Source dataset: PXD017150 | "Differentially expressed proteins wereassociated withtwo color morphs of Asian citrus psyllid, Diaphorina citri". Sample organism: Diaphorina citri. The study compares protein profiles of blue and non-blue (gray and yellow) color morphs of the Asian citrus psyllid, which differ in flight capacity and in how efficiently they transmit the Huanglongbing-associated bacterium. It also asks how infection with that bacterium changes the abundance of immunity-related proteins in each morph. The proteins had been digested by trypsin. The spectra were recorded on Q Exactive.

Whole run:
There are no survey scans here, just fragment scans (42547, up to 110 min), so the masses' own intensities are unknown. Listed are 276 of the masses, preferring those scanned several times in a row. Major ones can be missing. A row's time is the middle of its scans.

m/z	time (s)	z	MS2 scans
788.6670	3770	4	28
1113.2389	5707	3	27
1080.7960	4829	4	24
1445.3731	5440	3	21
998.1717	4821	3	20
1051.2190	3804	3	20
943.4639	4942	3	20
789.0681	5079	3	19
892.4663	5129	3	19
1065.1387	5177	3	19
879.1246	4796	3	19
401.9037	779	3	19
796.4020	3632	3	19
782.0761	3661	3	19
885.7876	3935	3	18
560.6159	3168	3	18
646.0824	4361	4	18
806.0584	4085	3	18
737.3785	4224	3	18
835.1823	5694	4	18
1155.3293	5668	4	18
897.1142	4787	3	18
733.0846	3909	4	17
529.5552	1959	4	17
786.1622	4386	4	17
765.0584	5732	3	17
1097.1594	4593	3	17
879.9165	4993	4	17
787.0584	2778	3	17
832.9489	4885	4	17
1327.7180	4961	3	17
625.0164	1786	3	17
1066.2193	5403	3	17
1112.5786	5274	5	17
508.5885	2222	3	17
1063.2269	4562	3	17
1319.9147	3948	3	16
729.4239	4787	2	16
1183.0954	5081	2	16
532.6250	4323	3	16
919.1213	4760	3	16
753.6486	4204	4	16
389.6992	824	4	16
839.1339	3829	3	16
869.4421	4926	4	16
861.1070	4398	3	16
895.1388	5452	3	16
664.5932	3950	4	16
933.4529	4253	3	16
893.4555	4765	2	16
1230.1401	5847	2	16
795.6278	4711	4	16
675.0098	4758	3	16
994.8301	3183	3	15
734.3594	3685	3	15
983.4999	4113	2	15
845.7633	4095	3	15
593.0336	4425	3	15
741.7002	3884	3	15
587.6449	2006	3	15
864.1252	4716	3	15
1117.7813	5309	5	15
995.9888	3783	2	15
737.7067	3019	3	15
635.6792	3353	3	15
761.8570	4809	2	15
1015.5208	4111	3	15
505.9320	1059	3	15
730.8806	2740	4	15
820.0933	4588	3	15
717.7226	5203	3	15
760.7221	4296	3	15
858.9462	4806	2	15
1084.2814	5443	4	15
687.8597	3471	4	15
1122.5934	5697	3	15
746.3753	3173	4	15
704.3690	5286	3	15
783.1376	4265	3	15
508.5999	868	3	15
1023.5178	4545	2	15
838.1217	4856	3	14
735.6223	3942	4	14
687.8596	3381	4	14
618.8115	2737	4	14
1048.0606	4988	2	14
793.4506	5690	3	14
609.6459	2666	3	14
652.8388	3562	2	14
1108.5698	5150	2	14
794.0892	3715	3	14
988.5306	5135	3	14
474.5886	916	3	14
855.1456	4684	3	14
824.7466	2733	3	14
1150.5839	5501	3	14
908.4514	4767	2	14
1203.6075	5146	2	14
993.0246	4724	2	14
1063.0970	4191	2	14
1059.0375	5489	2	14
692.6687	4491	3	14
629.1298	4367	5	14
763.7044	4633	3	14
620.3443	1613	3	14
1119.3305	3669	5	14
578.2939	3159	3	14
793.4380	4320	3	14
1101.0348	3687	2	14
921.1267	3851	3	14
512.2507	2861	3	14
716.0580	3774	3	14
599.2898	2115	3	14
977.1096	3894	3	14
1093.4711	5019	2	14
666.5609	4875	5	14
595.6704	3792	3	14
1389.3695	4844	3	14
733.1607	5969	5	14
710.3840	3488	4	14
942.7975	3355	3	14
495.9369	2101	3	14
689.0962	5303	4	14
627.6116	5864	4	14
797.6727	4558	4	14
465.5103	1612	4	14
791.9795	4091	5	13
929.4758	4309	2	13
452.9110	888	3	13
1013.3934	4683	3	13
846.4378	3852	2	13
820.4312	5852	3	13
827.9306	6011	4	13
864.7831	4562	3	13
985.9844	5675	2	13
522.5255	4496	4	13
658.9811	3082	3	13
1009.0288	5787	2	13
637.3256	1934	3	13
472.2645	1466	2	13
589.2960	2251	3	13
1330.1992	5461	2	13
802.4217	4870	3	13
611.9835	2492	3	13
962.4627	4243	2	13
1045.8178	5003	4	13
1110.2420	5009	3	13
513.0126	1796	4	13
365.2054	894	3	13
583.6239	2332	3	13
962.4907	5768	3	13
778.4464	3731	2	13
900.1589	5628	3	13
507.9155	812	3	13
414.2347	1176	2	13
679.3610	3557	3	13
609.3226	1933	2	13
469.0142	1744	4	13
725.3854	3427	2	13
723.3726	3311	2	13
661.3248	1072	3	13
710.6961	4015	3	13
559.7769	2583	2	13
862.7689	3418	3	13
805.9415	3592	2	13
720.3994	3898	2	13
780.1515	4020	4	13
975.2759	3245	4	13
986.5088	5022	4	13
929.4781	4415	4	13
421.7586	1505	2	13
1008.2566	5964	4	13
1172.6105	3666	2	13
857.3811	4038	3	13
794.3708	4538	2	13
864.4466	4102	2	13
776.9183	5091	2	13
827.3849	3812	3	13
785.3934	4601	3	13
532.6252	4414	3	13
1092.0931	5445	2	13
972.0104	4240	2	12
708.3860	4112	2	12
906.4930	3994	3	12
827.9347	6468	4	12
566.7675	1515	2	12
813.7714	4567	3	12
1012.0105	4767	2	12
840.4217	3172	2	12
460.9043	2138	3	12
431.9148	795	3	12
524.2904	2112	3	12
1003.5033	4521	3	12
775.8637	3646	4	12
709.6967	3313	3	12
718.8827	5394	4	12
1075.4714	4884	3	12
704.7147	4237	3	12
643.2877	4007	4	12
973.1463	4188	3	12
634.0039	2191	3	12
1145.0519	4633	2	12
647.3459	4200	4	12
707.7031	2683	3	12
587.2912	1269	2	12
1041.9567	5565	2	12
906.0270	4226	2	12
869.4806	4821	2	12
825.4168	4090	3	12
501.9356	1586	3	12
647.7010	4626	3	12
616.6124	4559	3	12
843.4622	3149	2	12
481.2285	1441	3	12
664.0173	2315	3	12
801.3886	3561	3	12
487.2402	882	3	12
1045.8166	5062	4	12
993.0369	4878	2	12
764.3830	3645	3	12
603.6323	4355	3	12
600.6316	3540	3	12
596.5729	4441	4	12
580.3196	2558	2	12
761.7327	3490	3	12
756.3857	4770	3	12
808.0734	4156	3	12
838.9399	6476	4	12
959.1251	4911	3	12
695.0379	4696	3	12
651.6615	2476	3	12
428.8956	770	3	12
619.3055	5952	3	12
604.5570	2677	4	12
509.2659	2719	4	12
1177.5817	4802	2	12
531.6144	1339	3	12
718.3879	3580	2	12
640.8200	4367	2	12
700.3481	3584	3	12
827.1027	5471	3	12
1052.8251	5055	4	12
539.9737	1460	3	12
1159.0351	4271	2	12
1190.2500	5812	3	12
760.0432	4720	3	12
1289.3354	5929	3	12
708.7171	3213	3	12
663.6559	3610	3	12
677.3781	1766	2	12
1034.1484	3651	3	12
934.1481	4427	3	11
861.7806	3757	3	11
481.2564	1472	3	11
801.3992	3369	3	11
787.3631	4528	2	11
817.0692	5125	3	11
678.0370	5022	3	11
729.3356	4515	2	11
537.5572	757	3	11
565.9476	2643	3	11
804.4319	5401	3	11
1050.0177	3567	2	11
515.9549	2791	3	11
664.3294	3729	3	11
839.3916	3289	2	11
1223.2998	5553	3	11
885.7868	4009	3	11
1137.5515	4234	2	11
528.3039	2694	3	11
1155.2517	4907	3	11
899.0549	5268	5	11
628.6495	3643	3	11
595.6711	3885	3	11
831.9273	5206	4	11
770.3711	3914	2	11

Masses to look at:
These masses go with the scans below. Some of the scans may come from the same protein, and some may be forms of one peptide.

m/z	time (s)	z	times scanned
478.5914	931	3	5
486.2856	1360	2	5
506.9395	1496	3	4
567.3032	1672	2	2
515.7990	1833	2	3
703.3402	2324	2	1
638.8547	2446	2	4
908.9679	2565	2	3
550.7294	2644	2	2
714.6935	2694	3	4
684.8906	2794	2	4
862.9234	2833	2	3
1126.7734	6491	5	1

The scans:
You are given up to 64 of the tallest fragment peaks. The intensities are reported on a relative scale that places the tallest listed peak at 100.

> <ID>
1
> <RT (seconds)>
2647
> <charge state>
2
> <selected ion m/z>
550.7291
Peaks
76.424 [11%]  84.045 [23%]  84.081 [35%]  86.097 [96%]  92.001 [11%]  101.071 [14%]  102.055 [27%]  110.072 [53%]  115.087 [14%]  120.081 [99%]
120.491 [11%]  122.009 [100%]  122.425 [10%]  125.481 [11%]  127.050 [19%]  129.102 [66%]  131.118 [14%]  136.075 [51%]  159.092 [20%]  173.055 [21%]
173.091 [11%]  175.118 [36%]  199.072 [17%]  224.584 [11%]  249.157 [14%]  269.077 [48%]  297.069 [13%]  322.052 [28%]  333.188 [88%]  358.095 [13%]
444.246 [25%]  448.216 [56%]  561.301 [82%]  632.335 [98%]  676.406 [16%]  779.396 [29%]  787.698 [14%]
Rank 1: GDC[Methylthio]FALDTGR - very high
Identified fragments: 86.097 (imm L/I), 120.081 (imm F), 173.055 (b2), 175.118 (y1), 322.052 (b3), 333.188 (y3), 448.216 (y4), 561.301 (y5), 632.335 (y6), 779.396 (y7)

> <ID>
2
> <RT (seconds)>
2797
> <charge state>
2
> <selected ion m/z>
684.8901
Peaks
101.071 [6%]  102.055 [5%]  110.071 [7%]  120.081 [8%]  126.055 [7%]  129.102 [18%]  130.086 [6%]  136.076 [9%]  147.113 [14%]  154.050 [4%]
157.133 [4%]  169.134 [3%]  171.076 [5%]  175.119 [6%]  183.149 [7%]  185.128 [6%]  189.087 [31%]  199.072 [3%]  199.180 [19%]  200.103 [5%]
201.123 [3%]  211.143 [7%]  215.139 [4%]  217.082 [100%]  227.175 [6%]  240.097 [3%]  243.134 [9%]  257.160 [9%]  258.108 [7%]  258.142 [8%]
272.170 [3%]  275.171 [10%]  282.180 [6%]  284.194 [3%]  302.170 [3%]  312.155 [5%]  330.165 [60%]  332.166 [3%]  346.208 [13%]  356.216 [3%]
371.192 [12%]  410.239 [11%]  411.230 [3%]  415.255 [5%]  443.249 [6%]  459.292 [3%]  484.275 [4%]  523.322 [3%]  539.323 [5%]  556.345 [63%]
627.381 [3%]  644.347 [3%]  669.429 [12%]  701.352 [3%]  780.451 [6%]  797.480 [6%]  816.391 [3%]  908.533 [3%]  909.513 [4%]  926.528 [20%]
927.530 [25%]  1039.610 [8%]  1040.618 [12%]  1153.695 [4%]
Rank 1: SELIEQIPLAQK - very high
Identified fragments: 101.071 (imm Q), 102.055 (imm E), 129.102 (y1-H2O), 130.086 (y1-NH3), 147.113 (y1), 157.133 (internal-LA-CO), 183.149 (internal-IP-CO), 185.128 (internal-LA), 189.087 (a2), 199.072 (b2-H2O), 199.180 (internal-LI-CO), 200.103 (internal-AQ), 211.143 (internal-IP), 215.139 (internal-EL-CO), 217.082 (b2), 227.175 (internal-LI), 240.097 (internal-EQ-H2O), 243.134 (internal-EL), 257.160 (y2-H2O), 258.108 (internal-EQ), 258.142 (y2-NH3), 275.171 (y2), 282.180 (internal-PLA), 302.170 (a3), 312.155 (b3-H2O), 330.165 (b3), 346.208 (y3), 356.216 (internal-ELI), 371.192 (internal-IEQ), 410.239 (internal-PLAQ), 415.255 (a4), 443.249 (b4), 459.292 (y4), 484.275 (internal-LIEQ), 539.323 (y5-NH3), 556.345 (y5), 669.429 (y6), 797.480 (y7), 926.528 (y8), 1039.610 (y9)

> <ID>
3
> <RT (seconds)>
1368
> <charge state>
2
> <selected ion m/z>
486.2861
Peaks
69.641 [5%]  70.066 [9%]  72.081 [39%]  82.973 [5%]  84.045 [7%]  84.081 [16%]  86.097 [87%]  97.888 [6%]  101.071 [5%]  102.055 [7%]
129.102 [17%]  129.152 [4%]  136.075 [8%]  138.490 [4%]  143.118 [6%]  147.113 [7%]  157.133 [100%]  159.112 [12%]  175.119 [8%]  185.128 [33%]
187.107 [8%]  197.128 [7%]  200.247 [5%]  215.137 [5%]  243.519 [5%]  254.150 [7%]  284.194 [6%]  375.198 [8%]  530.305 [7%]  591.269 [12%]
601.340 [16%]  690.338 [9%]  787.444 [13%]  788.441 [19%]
Rank 1: AISVANQIR - moderate
Identified fragments: 72.081 (imm V), 84.045 (imm Q-NH3), 86.097 (imm L/I), 101.071 (imm Q), 157.133 (a2), 159.112 (internal-SV-CO), 175.119 (y1), 185.128 (b2), 187.107 (internal-SV), 254.150 (b3-H2O), 530.305 (y4), 601.340 (y5), 787.444 (y7)

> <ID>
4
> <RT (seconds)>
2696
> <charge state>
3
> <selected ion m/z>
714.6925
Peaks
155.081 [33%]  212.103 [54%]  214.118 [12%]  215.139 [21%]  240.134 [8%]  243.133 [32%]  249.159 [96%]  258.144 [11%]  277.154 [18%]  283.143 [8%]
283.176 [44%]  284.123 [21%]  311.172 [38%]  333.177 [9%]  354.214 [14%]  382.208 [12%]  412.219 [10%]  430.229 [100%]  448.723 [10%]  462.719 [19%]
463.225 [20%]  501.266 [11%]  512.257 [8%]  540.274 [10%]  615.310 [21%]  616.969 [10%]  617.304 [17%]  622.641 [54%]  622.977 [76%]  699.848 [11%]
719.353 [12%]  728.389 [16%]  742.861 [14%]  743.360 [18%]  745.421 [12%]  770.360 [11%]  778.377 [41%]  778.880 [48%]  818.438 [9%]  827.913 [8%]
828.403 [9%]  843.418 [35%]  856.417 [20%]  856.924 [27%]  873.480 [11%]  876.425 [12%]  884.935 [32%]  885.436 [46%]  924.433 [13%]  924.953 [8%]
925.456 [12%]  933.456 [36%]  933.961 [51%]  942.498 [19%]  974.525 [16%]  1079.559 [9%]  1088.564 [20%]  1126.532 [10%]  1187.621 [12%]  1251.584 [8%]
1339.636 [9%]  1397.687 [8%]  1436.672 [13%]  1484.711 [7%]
Rank 1: YLPGGVASGFNHVDINAPGEK - very high
Identified fragments: 155.081 (internal-PG), 212.103 (internal-PGG), 214.118 (internal-GGV), 249.159 (a2), 258.144 (y2-H2O), 277.154 (b2), 284.123 (internal-PGE), 311.172 (internal-PGGV), 333.177 (y3), 382.208 (internal-PGGVA), 412.219 (y4-H2O), 430.229 (y4), 501.266 (y5), 540.274 (y10++), 615.310 (y6), 622.641 (y19+++), 622.977 (y19+++ 13C), 728.389 (y7), 742.861 (y14++), 743.360 (y14++ 13C), 778.377 (y15++), 778.880 (y15++ 13C), 827.913 (y16++), 843.418 (y8), 856.417 (y17++), 856.924 (b17++), 876.425 (y18-NH3++), 884.935 (y18++), 885.436 (y18++ 13C), 924.953 (b19-H2O++), 925.456 (y9-NH3), 933.456 (y19++), 933.961 (b19++), 942.498 (y9), 1079.559 (y10), 1397.687 (y13), 1484.711 (y14)
Probable co-eluting peptide: IEVNTQDLTQLR, charge 2, m/z 715.39; its peaks: 243.133 (b2), 745.421 (y6), 873.480 (y7), 974.525 (y8), 1088.564 (y9)

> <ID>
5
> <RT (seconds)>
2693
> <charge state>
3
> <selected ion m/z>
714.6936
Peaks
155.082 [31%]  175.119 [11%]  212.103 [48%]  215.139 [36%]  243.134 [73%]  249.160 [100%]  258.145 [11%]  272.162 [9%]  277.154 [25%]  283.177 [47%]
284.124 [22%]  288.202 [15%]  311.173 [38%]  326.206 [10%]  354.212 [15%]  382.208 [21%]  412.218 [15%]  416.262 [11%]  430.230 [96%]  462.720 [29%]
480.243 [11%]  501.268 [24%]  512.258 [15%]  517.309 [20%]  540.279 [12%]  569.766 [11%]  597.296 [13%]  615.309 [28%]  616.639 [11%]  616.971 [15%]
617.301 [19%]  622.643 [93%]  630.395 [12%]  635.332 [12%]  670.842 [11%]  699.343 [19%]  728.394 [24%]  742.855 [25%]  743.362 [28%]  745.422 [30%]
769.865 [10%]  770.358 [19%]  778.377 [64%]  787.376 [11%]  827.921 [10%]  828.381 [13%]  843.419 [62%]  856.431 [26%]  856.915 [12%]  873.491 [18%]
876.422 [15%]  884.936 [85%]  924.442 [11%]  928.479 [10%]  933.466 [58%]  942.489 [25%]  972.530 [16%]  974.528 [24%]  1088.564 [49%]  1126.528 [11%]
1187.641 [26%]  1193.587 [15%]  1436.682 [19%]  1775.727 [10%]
Same precursor as scan 4 and at about the same time. Shared peaks include that scan's y10++, y14++, y15++, y16++, y17++, y18++, y19++ and y19+++.
Rank 1: YLPGGVASGFNHVDINAPGEK - very high
Identified fragments: 155.082 (internal-PG), 212.103 (internal-PGG), 249.160 (a2), 258.145 (y2-H2O), 277.154 (b2), 284.124 (internal-PGE), 311.173 (internal-PGGV), 382.208 (internal-PGGVA), 412.218 (y4-H2O), 430.230 (y4), 501.268 (y5), 540.279 (y10++), 597.296 (y11++), 615.309 (y6), 622.643 (y19+++), 670.842 (y12++), 699.343 (y13++), 728.394 (y7), 742.855 (y14++), 743.362 (y14++ 13C), 769.865 (y15-NH3++), 778.377 (y15++), 827.921 (y16++), 843.419 (y8), 856.431 (y17++), 856.915 (b17++), 876.422 (y18-NH3++), 884.936 (y18++), 924.442 (y19-H2O++), 933.466 (y19++), 942.489 (y9), 1193.587 (y11)
Probable co-eluting peptide: IEVNTQDLTQLR, charge 2, m/z 715.39; its peaks: 175.119 (y1), 243.134 (b2), 288.202 (y2), 416.262 (y3), 517.309 (y4), 630.395 (y5), 745.422 (y6), 974.528 (y8), 1088.564 (y9), 1187.641 (y10)

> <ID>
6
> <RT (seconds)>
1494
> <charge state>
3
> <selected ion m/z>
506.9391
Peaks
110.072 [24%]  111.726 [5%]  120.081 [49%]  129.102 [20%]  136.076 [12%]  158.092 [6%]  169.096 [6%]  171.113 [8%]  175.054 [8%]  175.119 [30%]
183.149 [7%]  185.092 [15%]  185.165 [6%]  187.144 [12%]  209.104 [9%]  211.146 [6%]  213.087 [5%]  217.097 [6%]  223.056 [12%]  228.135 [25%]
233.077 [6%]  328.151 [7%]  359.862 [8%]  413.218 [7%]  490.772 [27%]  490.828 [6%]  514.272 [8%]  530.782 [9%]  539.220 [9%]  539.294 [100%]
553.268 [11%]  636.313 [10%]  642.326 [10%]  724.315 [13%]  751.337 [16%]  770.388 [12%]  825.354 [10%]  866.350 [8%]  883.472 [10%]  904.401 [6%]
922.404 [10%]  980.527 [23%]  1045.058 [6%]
Rank 1: GGLVDPPIQQTTHR - very high
Identified fragments: 110.072 (imm H), 158.092 (y1-NH3), 171.113 (internal-GL), 175.119 (y1), 183.149 (internal-PI-CO), 185.092 (internal-DP-CO), 211.146 (internal-PI), 213.087 (internal-DP), 228.135 (b3), 413.218 (y3), 490.772 (y8++), 514.272 (y4), 530.782 (y9-NH3++), 539.294 (y9++), 642.326 (y5), 770.388 (y6), 883.472 (y7), 980.527 (y8)

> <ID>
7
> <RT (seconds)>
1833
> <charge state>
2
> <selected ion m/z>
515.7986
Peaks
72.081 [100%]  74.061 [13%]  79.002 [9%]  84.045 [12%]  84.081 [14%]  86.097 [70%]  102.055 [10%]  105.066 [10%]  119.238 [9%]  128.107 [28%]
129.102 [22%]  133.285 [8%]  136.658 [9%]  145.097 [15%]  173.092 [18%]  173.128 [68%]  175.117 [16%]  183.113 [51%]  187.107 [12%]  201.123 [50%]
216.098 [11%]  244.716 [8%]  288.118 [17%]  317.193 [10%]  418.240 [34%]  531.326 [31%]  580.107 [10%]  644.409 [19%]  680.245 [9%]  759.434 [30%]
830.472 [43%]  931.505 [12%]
Rank 1: VTADLITAAR - very high
Identified fragments: 72.081 (imm V), 74.061 (imm T), 86.097 (imm L/I), 145.097 (internal-TA-CO), 173.092 (internal-TA), 173.128 (a2), 175.117 (y1), 183.113 (b2-H2O), 201.123 (b2), 288.118 (internal-TAD), 317.193 (y3), 418.240 (y4), 531.326 (y5), 644.409 (y6), 759.434 (y7), 830.472 (y8)

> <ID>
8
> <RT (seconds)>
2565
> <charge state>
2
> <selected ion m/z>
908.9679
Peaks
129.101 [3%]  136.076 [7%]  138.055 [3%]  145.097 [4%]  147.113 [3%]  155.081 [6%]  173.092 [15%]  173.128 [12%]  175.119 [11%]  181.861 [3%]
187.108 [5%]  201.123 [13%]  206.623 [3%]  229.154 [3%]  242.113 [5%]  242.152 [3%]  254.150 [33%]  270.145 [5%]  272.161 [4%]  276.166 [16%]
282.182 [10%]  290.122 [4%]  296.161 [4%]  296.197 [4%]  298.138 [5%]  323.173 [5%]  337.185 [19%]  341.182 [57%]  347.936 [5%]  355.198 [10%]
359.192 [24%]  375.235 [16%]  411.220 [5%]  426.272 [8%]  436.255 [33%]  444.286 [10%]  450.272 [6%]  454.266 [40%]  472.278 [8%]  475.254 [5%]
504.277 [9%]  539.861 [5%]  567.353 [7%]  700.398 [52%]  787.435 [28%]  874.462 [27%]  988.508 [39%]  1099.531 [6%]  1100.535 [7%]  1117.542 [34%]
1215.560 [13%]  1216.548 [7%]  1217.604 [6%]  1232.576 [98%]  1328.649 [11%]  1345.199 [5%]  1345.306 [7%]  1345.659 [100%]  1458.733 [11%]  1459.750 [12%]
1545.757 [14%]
Rank 1: ATVSIIDENSSPVEVTR - very high
Identified fragments: 145.097 (a2), 155.081 (b2-H2O), 173.092 (b2), 173.128 (internal-TV-CO), 175.119 (y1), 187.108 (internal-VS), 201.123 (internal-TV), 254.150 (b3-H2O), 272.161 (b3), 276.166 (y2), 341.182 (b4-H2O), 359.192 (b4), 375.235 (y3), 454.266 (b5-H2O), 472.278 (b5), 504.277 (y4), 567.353 (b6-H2O), 787.435 (y7), 874.462 (y8), 988.508 (y9), 1099.531 (b11-H2O), 1100.535 (b11-H2O 13C), 1117.542 (b11), 1232.576 (y11), 1345.659 (y12), 1458.733 (y13)

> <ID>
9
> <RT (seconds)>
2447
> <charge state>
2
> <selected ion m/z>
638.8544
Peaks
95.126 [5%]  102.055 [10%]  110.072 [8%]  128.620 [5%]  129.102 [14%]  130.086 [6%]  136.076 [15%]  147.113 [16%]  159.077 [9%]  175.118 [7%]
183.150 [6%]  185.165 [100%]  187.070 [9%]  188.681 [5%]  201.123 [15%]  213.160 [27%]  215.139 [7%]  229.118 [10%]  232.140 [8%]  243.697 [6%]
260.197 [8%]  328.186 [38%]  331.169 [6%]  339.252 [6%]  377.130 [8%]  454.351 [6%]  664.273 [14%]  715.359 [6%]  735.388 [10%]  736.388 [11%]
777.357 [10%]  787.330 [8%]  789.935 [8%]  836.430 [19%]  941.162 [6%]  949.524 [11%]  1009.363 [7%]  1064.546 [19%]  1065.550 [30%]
Rank 1: VIDLTSSSDVIK - very high
Identified fragments: 129.102 (y1-H2O), 130.086 (y1-NH3), 147.113 (y1), 185.165 (a2), 201.123 (internal-ID-CO), 213.160 (b2), 215.139 (internal-LT), 229.118 (internal-ID), 260.197 (y2), 328.186 (b3), 377.130 (internal-SSSD), 735.388 (y7), 836.430 (y8), 949.524 (y9), 1064.546 (y10)

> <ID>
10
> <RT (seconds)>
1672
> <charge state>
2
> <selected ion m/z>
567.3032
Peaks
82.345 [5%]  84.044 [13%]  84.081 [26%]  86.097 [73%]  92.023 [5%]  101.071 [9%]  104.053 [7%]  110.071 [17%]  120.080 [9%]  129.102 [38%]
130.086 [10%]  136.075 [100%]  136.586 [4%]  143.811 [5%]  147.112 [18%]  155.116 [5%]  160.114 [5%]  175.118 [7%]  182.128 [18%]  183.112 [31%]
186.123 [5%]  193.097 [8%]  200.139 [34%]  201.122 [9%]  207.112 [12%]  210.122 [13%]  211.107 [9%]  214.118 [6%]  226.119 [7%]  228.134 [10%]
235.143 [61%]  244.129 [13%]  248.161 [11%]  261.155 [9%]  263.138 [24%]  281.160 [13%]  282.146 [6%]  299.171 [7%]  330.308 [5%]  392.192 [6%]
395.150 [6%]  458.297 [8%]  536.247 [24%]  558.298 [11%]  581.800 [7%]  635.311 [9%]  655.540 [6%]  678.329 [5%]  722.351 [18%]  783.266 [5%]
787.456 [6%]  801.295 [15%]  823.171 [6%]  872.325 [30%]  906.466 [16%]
Rank 1: QVALSVGSMNK - very high
Identified fragments: 84.044 (imm Q-NH3), 84.081 (imm K-NH3), 86.097 (imm L/I), 101.071 (a1), 104.053 (imm M), 129.102 (y1-H2O), 130.086 (y1-NH3), 147.112 (y1), 200.139 (a2), 210.122 (b2-H2O), 211.107 (b2-NH3), 228.134 (b2), 244.129 (y2-NH3), 261.155 (y2), 281.160 (b3-H2O), 282.146 (b3-NH3), 299.171 (b3), 392.192 (y3), 536.247 (y5), 558.298 (precursor-H2O++), 635.311 (y6), 722.351 (y7), 906.466 (y9)

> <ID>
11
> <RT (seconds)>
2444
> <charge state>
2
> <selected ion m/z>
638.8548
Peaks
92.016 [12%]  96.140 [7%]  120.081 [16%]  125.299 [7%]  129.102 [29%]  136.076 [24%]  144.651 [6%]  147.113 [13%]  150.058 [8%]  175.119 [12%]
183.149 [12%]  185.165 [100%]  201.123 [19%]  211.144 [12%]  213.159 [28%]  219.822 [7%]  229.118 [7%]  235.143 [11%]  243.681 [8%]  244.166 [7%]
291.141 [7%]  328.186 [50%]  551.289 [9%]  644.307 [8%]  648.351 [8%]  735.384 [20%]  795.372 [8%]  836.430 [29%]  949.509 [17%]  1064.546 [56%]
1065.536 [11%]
Same precursor as scan 9 and at about the same time. The peaks in common include scan 9's b2, b3, y1, y7, y8, y9 and y10.
Rank 1: VIDLTSSSDVIK - very high
Identified fragments: 129.102 (y1-H2O), 147.113 (y1), 185.165 (a2), 201.123 (internal-ID-CO), 213.159 (b2), 229.118 (internal-ID), 328.186 (b3), 648.351 (y6), 735.384 (y7), 836.430 (y8), 949.509 (y9), 1064.546 (y10)

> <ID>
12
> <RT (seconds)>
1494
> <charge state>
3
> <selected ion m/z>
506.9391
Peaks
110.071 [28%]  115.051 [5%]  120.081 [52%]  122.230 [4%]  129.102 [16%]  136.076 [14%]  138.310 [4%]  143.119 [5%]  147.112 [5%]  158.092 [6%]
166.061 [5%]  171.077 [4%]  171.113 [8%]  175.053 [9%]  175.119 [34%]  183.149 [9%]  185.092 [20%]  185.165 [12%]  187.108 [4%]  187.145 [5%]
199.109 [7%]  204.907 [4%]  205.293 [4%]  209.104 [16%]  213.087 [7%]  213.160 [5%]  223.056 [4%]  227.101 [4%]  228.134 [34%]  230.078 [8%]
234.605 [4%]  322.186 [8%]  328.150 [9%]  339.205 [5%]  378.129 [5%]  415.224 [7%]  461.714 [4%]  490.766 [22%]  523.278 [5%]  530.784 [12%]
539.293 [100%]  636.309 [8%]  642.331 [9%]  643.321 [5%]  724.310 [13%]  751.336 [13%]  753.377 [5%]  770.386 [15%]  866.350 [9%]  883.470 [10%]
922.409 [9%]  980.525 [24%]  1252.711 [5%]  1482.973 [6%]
The same precursor as scan 6 and at about the same time. Shared peaks include scan 6's b3, y1, y5, y6, y7, y8 and y8++.
Rank 1: GGLVDPPIQQTTHR - very high
Identified fragments: 110.071 (imm H), 115.051 (b2), 143.119 (internal-GL-CO), 158.092 (y1-NH3), 171.113 (internal-GL), 175.119 (y1), 185.092 (internal-DP-CO), 185.165 (internal-LV-CO), 213.087 (internal-DP), 213.160 (internal-LV), 228.134 (b3), 490.766 (y8++), 530.784 (y9-NH3++), 642.331 (y5), 770.386 (y6), 883.470 (y7), 980.525 (y8)

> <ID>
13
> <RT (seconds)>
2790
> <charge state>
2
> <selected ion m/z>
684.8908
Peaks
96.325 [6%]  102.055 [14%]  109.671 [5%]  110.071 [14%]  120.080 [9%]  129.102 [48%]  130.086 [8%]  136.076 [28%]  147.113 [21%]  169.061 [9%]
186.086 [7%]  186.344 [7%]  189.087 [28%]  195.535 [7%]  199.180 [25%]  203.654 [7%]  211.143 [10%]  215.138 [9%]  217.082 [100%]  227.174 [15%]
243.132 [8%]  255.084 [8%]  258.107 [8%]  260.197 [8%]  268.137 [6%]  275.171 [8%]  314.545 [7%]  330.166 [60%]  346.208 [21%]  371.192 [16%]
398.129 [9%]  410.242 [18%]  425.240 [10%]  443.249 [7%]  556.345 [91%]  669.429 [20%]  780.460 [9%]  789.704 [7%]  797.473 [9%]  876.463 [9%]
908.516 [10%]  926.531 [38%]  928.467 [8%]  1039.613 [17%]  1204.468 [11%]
Same precursor as scan 2 and at about the same time. The peaks in common include scan 2's b4, y1, y2, y3, y5, y6, y8 and y9.
Rank 1: SELIEQIPLAQK - very high
Identified fragments: 102.055 (imm E), 129.102 (y1-H2O), 130.086 (y1-NH3), 147.113 (y1), 189.087 (a2), 199.180 (internal-LI-CO), 211.143 (internal-IP), 215.138 (internal-EL-CO), 217.082 (b2), 227.174 (internal-LI), 243.132 (internal-EL), 258.107 (internal-EQ), 275.171 (y2), 330.166 (b3), 346.208 (y3), 371.192 (internal-IEQ), 410.242 (internal-PLAQ), 425.240 (b4-H2O), 443.249 (b4), 556.345 (y5), 669.429 (y6), 780.460 (y7-NH3), 908.516 (y8-H2O), 926.531 (y8), 1039.613 (y9)

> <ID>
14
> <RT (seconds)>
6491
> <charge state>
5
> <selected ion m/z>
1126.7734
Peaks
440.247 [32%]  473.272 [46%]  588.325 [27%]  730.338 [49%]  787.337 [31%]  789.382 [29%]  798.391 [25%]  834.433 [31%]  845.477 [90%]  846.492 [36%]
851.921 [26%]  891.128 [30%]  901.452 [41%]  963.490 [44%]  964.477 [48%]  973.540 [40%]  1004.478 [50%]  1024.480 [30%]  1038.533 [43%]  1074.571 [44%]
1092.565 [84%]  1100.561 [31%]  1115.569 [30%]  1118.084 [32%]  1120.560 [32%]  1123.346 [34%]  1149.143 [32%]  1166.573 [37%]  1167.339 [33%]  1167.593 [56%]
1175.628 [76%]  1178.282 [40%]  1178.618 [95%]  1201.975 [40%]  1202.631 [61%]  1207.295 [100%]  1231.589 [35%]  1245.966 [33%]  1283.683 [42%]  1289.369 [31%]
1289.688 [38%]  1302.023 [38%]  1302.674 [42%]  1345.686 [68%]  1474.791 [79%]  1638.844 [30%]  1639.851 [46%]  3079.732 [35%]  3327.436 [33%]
Rank 1: no confident match

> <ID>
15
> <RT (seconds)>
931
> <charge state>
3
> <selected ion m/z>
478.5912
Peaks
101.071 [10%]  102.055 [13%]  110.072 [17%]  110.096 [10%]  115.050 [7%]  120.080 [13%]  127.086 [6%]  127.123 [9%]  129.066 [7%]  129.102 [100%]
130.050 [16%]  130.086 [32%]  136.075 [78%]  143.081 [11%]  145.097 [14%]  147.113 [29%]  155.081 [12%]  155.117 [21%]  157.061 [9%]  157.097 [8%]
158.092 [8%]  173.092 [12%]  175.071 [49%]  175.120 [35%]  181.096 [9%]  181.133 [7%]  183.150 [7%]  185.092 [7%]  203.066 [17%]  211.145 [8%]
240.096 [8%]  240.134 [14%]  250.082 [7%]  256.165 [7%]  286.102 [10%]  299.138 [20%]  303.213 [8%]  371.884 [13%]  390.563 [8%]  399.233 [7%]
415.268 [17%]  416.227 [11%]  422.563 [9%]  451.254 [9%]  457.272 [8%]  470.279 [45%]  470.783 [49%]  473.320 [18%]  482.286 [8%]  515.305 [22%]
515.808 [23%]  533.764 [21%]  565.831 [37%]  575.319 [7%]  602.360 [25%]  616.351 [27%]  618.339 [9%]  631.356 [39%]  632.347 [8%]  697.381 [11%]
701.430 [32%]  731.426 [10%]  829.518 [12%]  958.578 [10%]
Rank 1: DSTTAEKVEGLKR - very high
Identified fragments: 102.055 (imm E), 158.092 (y1-NH3), 175.071 (a2), 175.120 (y1), 203.066 (b2), 286.102 (b3-H2O), 303.213 (y2), 415.268 (y7++), 470.783 (y8-H2O++), 473.320 (y4), 515.305 (y9++), 515.808 (y9++ 13C), 565.831 (y10++), 602.360 (y5), 616.351 (y11++), 701.430 (y6), 829.518 (y7), 958.578 (y8)

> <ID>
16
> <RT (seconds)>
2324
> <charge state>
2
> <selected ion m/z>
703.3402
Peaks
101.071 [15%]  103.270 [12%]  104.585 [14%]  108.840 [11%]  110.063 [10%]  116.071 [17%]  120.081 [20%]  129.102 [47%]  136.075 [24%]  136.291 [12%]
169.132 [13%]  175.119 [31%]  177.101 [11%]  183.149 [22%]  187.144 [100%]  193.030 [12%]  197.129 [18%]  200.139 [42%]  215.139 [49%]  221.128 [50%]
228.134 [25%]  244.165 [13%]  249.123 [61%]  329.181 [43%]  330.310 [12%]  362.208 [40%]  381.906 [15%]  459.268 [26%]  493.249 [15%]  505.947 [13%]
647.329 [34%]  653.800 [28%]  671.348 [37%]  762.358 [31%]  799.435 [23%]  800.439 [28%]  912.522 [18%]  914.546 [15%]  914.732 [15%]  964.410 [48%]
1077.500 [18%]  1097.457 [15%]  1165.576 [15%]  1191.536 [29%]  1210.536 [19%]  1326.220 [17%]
Rank 1: LTVENSQQEAMR - very low
Identified fragments: 101.071 (imm Q), 175.119 (y1), 187.144 (a2), 197.129 (b2-H2O), 215.139 (b2), 762.358 (y6), 1191.536 (y10)

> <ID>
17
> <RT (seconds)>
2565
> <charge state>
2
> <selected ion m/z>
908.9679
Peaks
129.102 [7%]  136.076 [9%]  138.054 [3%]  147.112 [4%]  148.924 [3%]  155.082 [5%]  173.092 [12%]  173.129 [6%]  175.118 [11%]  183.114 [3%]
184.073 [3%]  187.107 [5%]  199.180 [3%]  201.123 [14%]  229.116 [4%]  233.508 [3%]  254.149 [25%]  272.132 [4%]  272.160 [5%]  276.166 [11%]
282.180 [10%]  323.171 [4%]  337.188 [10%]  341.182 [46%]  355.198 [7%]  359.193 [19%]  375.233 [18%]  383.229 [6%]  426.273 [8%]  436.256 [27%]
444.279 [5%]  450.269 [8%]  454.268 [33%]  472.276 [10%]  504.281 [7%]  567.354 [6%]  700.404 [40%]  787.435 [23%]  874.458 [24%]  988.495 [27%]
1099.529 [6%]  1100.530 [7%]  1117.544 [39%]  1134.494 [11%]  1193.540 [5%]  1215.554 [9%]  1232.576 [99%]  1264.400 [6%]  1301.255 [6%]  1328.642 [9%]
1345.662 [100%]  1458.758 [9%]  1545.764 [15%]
Same precursor as scan 8 and at about the same time. The peaks in common include scan 8's y3, y4, y7, y8, y9, y11, y12 and y13.
Rank 1: ATVSIIDENSSPVEVTR - very high
Identified fragments: 155.082 (b2-H2O), 173.092 (b2), 173.129 (internal-TV-CO), 175.118 (y1), 183.114 (internal-TV-H2O), 187.107 (internal-VS), 201.123 (internal-TV), 229.116 (internal-ID), 254.149 (b3-H2O), 272.160 (b3), 276.166 (y2), 341.182 (b4-H2O), 359.193 (b4), 375.233 (y3), 444.279 (a5), 454.268 (b5-H2O), 472.276 (b5), 504.281 (y4), 567.354 (b6-H2O), 700.404 (y6), 787.435 (y7), 874.458 (y8), 988.495 (y9), 1099.529 (b11-H2O), 1100.530 (b11-NH3), 1117.544 (b11), 1215.554 (y11-NH3), 1232.576 (y11), 1328.642 (y12-NH3), 1345.662 (y12), 1458.758 (y13), 1545.764 (y14)

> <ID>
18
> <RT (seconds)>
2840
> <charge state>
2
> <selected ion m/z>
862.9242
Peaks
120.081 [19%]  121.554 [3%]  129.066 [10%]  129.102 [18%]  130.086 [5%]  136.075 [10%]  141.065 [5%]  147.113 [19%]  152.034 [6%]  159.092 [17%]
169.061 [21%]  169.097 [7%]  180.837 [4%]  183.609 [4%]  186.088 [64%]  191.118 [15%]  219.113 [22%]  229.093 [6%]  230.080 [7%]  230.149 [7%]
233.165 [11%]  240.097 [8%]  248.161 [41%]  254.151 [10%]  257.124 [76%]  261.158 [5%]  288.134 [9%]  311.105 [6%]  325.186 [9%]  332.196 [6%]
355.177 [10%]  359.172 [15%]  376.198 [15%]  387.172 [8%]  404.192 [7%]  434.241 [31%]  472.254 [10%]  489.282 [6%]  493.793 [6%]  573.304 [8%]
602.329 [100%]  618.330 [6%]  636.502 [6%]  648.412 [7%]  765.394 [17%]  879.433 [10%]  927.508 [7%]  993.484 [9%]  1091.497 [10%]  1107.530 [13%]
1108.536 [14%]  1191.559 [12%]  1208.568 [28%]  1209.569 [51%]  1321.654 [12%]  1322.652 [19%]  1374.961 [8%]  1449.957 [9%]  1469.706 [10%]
Rank 1: GQAFLTNNNYPAWTK - very high
Identified fragments: 120.081 (imm F), 129.102 (y1-H2O), 130.086 (y1-NH3), 136.075 (imm Y), 147.113 (y1), 159.092 (imm W), 169.061 (b2-NH3), 169.097 (internal-PA), 186.088 (b2), 191.118 (internal-AF-CO), 219.113 (internal-AF), 229.093 (internal-NN), 230.149 (y2-H2O), 233.165 (internal-FL-CO), 240.097 (b3-NH3), 248.161 (y2), 257.124 (b3), 261.158 (internal-FL), 288.134 (internal-WT), 332.196 (internal-AFL), 355.177 (internal-PAW), 359.172 (internal-AWT), 376.198 (a4), 404.192 (b4), 434.241 (y3), 602.329 (y5), 618.330 (b6), 765.394 (y6), 879.433 (y7), 993.484 (y8), 1107.530 (y9), 1108.536 (y9 13C), 1208.568 (y10), 1321.654 (y11), 1322.652 (y11 13C)

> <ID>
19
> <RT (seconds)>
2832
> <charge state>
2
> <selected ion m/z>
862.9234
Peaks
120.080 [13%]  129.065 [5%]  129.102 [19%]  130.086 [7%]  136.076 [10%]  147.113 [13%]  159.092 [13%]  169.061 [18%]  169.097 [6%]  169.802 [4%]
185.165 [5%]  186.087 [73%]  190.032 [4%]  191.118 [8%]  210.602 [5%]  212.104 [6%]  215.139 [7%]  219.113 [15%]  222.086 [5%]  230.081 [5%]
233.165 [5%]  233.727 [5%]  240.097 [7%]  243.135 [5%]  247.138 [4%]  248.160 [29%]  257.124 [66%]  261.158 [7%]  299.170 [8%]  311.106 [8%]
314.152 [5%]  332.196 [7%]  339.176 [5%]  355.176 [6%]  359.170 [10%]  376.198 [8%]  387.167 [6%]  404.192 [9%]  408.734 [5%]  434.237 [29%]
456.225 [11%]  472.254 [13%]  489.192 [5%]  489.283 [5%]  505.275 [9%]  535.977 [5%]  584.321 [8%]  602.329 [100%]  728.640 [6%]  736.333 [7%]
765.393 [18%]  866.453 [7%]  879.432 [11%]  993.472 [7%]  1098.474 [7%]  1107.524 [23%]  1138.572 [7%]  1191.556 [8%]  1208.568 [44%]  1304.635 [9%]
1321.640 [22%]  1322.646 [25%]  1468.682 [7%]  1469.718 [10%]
The same precursor as scan 18 and at about the same time. Shared peaks include that scan's y3, y5, y6, y7, y8, y9, y10 and y11.
Rank 1: GQAFLTNNNYPAWTK - very high
Identified fragments: 120.080 (imm F), 129.102 (y1-H2O), 130.086 (y1-NH3), 136.076 (imm Y), 147.113 (y1), 159.092 (imm W), 169.061 (b2-NH3), 169.097 (internal-PA), 186.087 (b2), 191.118 (internal-AF-CO), 215.139 (internal-LT), 219.113 (internal-AF), 233.165 (internal-FL-CO), 240.097 (b3-NH3), 248.160 (y2), 257.124 (b3), 261.158 (internal-FL), 332.196 (internal-AFL), 355.176 (internal-PAW), 359.170 (internal-AWT), 376.198 (a4), 387.167 (b4-NH3), 404.192 (b4), 434.237 (y3), 456.225 (internal-PAWT), 505.275 (y4), 584.321 (y5-H2O), 602.329 (y5), 765.393 (y6), 879.432 (y7), 993.472 (y8), 1107.524 (y9), 1208.568 (y10), 1304.635 (y11-NH3), 1321.640 (y11), 1322.646 (y11 13C)

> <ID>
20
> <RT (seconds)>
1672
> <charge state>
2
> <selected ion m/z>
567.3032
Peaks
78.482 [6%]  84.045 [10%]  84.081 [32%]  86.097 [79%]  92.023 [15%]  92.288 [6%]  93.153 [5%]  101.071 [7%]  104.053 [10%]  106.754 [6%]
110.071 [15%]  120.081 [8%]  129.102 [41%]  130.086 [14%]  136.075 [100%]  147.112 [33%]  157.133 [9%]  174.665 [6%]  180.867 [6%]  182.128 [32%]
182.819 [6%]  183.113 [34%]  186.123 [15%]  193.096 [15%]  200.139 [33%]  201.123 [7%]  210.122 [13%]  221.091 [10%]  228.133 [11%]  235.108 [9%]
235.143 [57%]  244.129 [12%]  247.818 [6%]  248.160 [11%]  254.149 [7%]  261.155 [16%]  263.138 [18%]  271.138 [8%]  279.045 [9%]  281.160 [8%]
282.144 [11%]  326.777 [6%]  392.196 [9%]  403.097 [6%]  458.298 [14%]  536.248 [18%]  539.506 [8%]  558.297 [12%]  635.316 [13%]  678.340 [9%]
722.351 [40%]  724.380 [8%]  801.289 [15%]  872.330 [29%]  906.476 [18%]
The same precursor as scan 10 and at about the same time. Shared peaks include that scan's b2, y1, y2, y3, y5, y6, y7 and y9.
Rank 1: QVALSVGSMNK - very high
Identified fragments: 84.045 (imm Q-NH3), 84.081 (imm K-NH3), 86.097 (imm L/I), 101.071 (a1), 104.053 (imm M), 129.102 (y1-H2O), 130.086 (y1-NH3), 147.112 (y1), 200.139 (a2), 210.122 (b2-H2O), 228.133 (b2), 244.129 (y2-NH3), 261.155 (y2), 281.160 (b3-H2O), 282.144 (b3-NH3), 392.196 (y3), 536.248 (y5), 558.297 (precursor-H2O++), 635.316 (y6), 722.351 (y7), 906.476 (y9)

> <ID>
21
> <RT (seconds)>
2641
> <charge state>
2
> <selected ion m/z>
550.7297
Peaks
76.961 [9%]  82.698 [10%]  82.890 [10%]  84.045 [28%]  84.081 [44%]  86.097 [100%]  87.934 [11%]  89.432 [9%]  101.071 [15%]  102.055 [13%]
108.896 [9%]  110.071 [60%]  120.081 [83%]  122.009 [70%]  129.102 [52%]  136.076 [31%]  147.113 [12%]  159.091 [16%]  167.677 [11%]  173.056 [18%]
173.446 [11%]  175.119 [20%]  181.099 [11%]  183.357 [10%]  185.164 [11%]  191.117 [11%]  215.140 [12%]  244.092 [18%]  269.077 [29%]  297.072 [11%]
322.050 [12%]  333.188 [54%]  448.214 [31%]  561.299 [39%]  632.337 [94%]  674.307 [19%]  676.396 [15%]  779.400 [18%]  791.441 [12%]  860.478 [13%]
The same precursor as scan 1 and at about the same time. The peaks in common include scan 1's b2, b3, y1, y3, y4, y5, y6 and y7.
Rank 1: GDC[Methylthio]FALDTGR - very high
Identified fragments: 86.097 (imm L/I), 120.081 (imm F), 173.056 (b2), 175.119 (y1), 269.077 (internal-C[Methylthio]F-CO), 297.072 (internal-C[Methylthio]F), 322.050 (b3), 333.188 (y3), 448.214 (y4), 561.299 (y5), 632.337 (y6), 779.400 (y7)

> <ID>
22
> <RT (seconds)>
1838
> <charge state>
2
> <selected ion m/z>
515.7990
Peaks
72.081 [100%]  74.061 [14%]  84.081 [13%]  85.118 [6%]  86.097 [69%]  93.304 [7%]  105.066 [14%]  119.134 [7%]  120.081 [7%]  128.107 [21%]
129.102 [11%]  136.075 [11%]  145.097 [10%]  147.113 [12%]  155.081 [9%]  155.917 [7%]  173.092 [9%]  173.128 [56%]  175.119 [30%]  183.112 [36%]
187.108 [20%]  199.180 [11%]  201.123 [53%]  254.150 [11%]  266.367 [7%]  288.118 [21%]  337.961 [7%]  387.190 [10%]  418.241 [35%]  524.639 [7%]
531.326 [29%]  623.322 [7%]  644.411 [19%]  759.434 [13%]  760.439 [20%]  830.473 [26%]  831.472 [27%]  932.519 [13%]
Same precursor as scan 7 and at about the same time. Shared peaks include that scan's b2, y1, y4, y5, y6, y7 and y8.
Rank 1: VTADLITAAR - very high
Identified fragments: 72.081 (imm V), 74.061 (imm T), 86.097 (imm L/I), 145.097 (internal-TA-CO), 155.081 (internal-TA-H2O), 173.092 (internal-TA), 173.128 (a2), 175.119 (y1), 183.112 (b2-H2O), 201.123 (b2), 254.150 (b3-H2O), 288.118 (internal-TAD), 387.190 (b4), 418.241 (y4), 531.326 (y5), 644.411 (y6), 759.434 (y7), 830.473 (y8), 831.472 (y8 13C)

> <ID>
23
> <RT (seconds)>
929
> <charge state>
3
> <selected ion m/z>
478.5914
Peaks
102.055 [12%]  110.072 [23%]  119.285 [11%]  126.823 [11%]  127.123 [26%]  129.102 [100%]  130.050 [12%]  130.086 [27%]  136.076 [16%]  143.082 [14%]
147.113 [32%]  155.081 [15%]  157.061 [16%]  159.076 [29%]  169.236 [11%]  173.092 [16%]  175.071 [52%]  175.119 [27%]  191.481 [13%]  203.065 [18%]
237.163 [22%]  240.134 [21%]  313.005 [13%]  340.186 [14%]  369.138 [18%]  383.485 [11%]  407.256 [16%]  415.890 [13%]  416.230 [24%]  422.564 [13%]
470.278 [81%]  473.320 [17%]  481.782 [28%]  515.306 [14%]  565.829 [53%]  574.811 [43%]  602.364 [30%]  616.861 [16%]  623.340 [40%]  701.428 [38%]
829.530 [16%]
The same precursor as scan 15 and at about the same time. Recurring here: scan 15's b2, y1, y4, y5, y6, y7, y9++ and y10++.
Rank 1: DSTTAEKVEGLKR - very high
Identified fragments: 102.055 (imm E), 175.071 (a2), 175.119 (y1), 203.065 (b2), 237.163 (y4++), 473.320 (y4), 515.306 (y9++), 565.829 (y10++), 602.364 (y5), 701.428 (y6), 829.530 (y7)

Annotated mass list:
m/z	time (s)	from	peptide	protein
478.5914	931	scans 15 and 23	DSTTAEKVEGLKR	Gelsolin-like (A0A1S4E792)
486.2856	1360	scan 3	AISVANQIR (uncertain)	Gelsolin-like (A0A1S4E792), if the peptide is right
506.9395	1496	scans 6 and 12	GGLVDPPIQQTTHR	Small ribosomal subunit protein uS10 (Q0PXW2)
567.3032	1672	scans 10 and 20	QVALSVGSMNK	Gelsolin-like (A0A1S4E792)
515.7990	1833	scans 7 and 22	VTADLITAAR	Small ribosomal subunit protein uS10 (Q0PXW2)
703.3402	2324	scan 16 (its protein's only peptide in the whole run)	LTVENSQQEAMR (only a guess)	High mobility group protein 20A (A0A1S3CUT5), if the peptide is right (rests on one peptide)
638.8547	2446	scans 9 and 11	VIDLTSSSDVIK	Small ribosomal subunit protein uS10 (Q0PXW2)
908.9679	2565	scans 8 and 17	ATVSIIDENSSPVEVTR	Gelsolin-like (A0A1S4E792)
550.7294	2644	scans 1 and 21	GDC[Methylthio]FALDTGR	Gelsolin-like (A0A1S4E792)
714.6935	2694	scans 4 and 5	YLPGGVASGFNHVDINAPGEK	Gelsolin-like (A0A1S4E792)
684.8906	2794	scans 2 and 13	SELIEQIPLAQK	Gelsolin-like (A0A1S4E792)
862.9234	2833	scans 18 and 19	GQAFLTNNNYPAWTK	Gelsolin-like (A0A1S4E792)
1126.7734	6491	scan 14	unlabelled	-

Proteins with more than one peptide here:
- Scans 1, 2, 4, 5, 8, 10, 13, 15, 17, 18, 19, 20, 21 and 23: 7 peptides of Gelsolin-like (LOC103504813, A0A1S4E792). These scans cover residues 46-66, 81-101, 135-151, 198-209 and 233-260 of its 311 residues. Scan 3 may belong here too.
- Scans 6, 7, 9, 11, 12 and 22: 3 peptides of Small ribosomal subunit protein uS10 (LOC103513610, Q0PXW2). These scans cover residues 16-29, 45-54 and 98-109 of its 130 residues.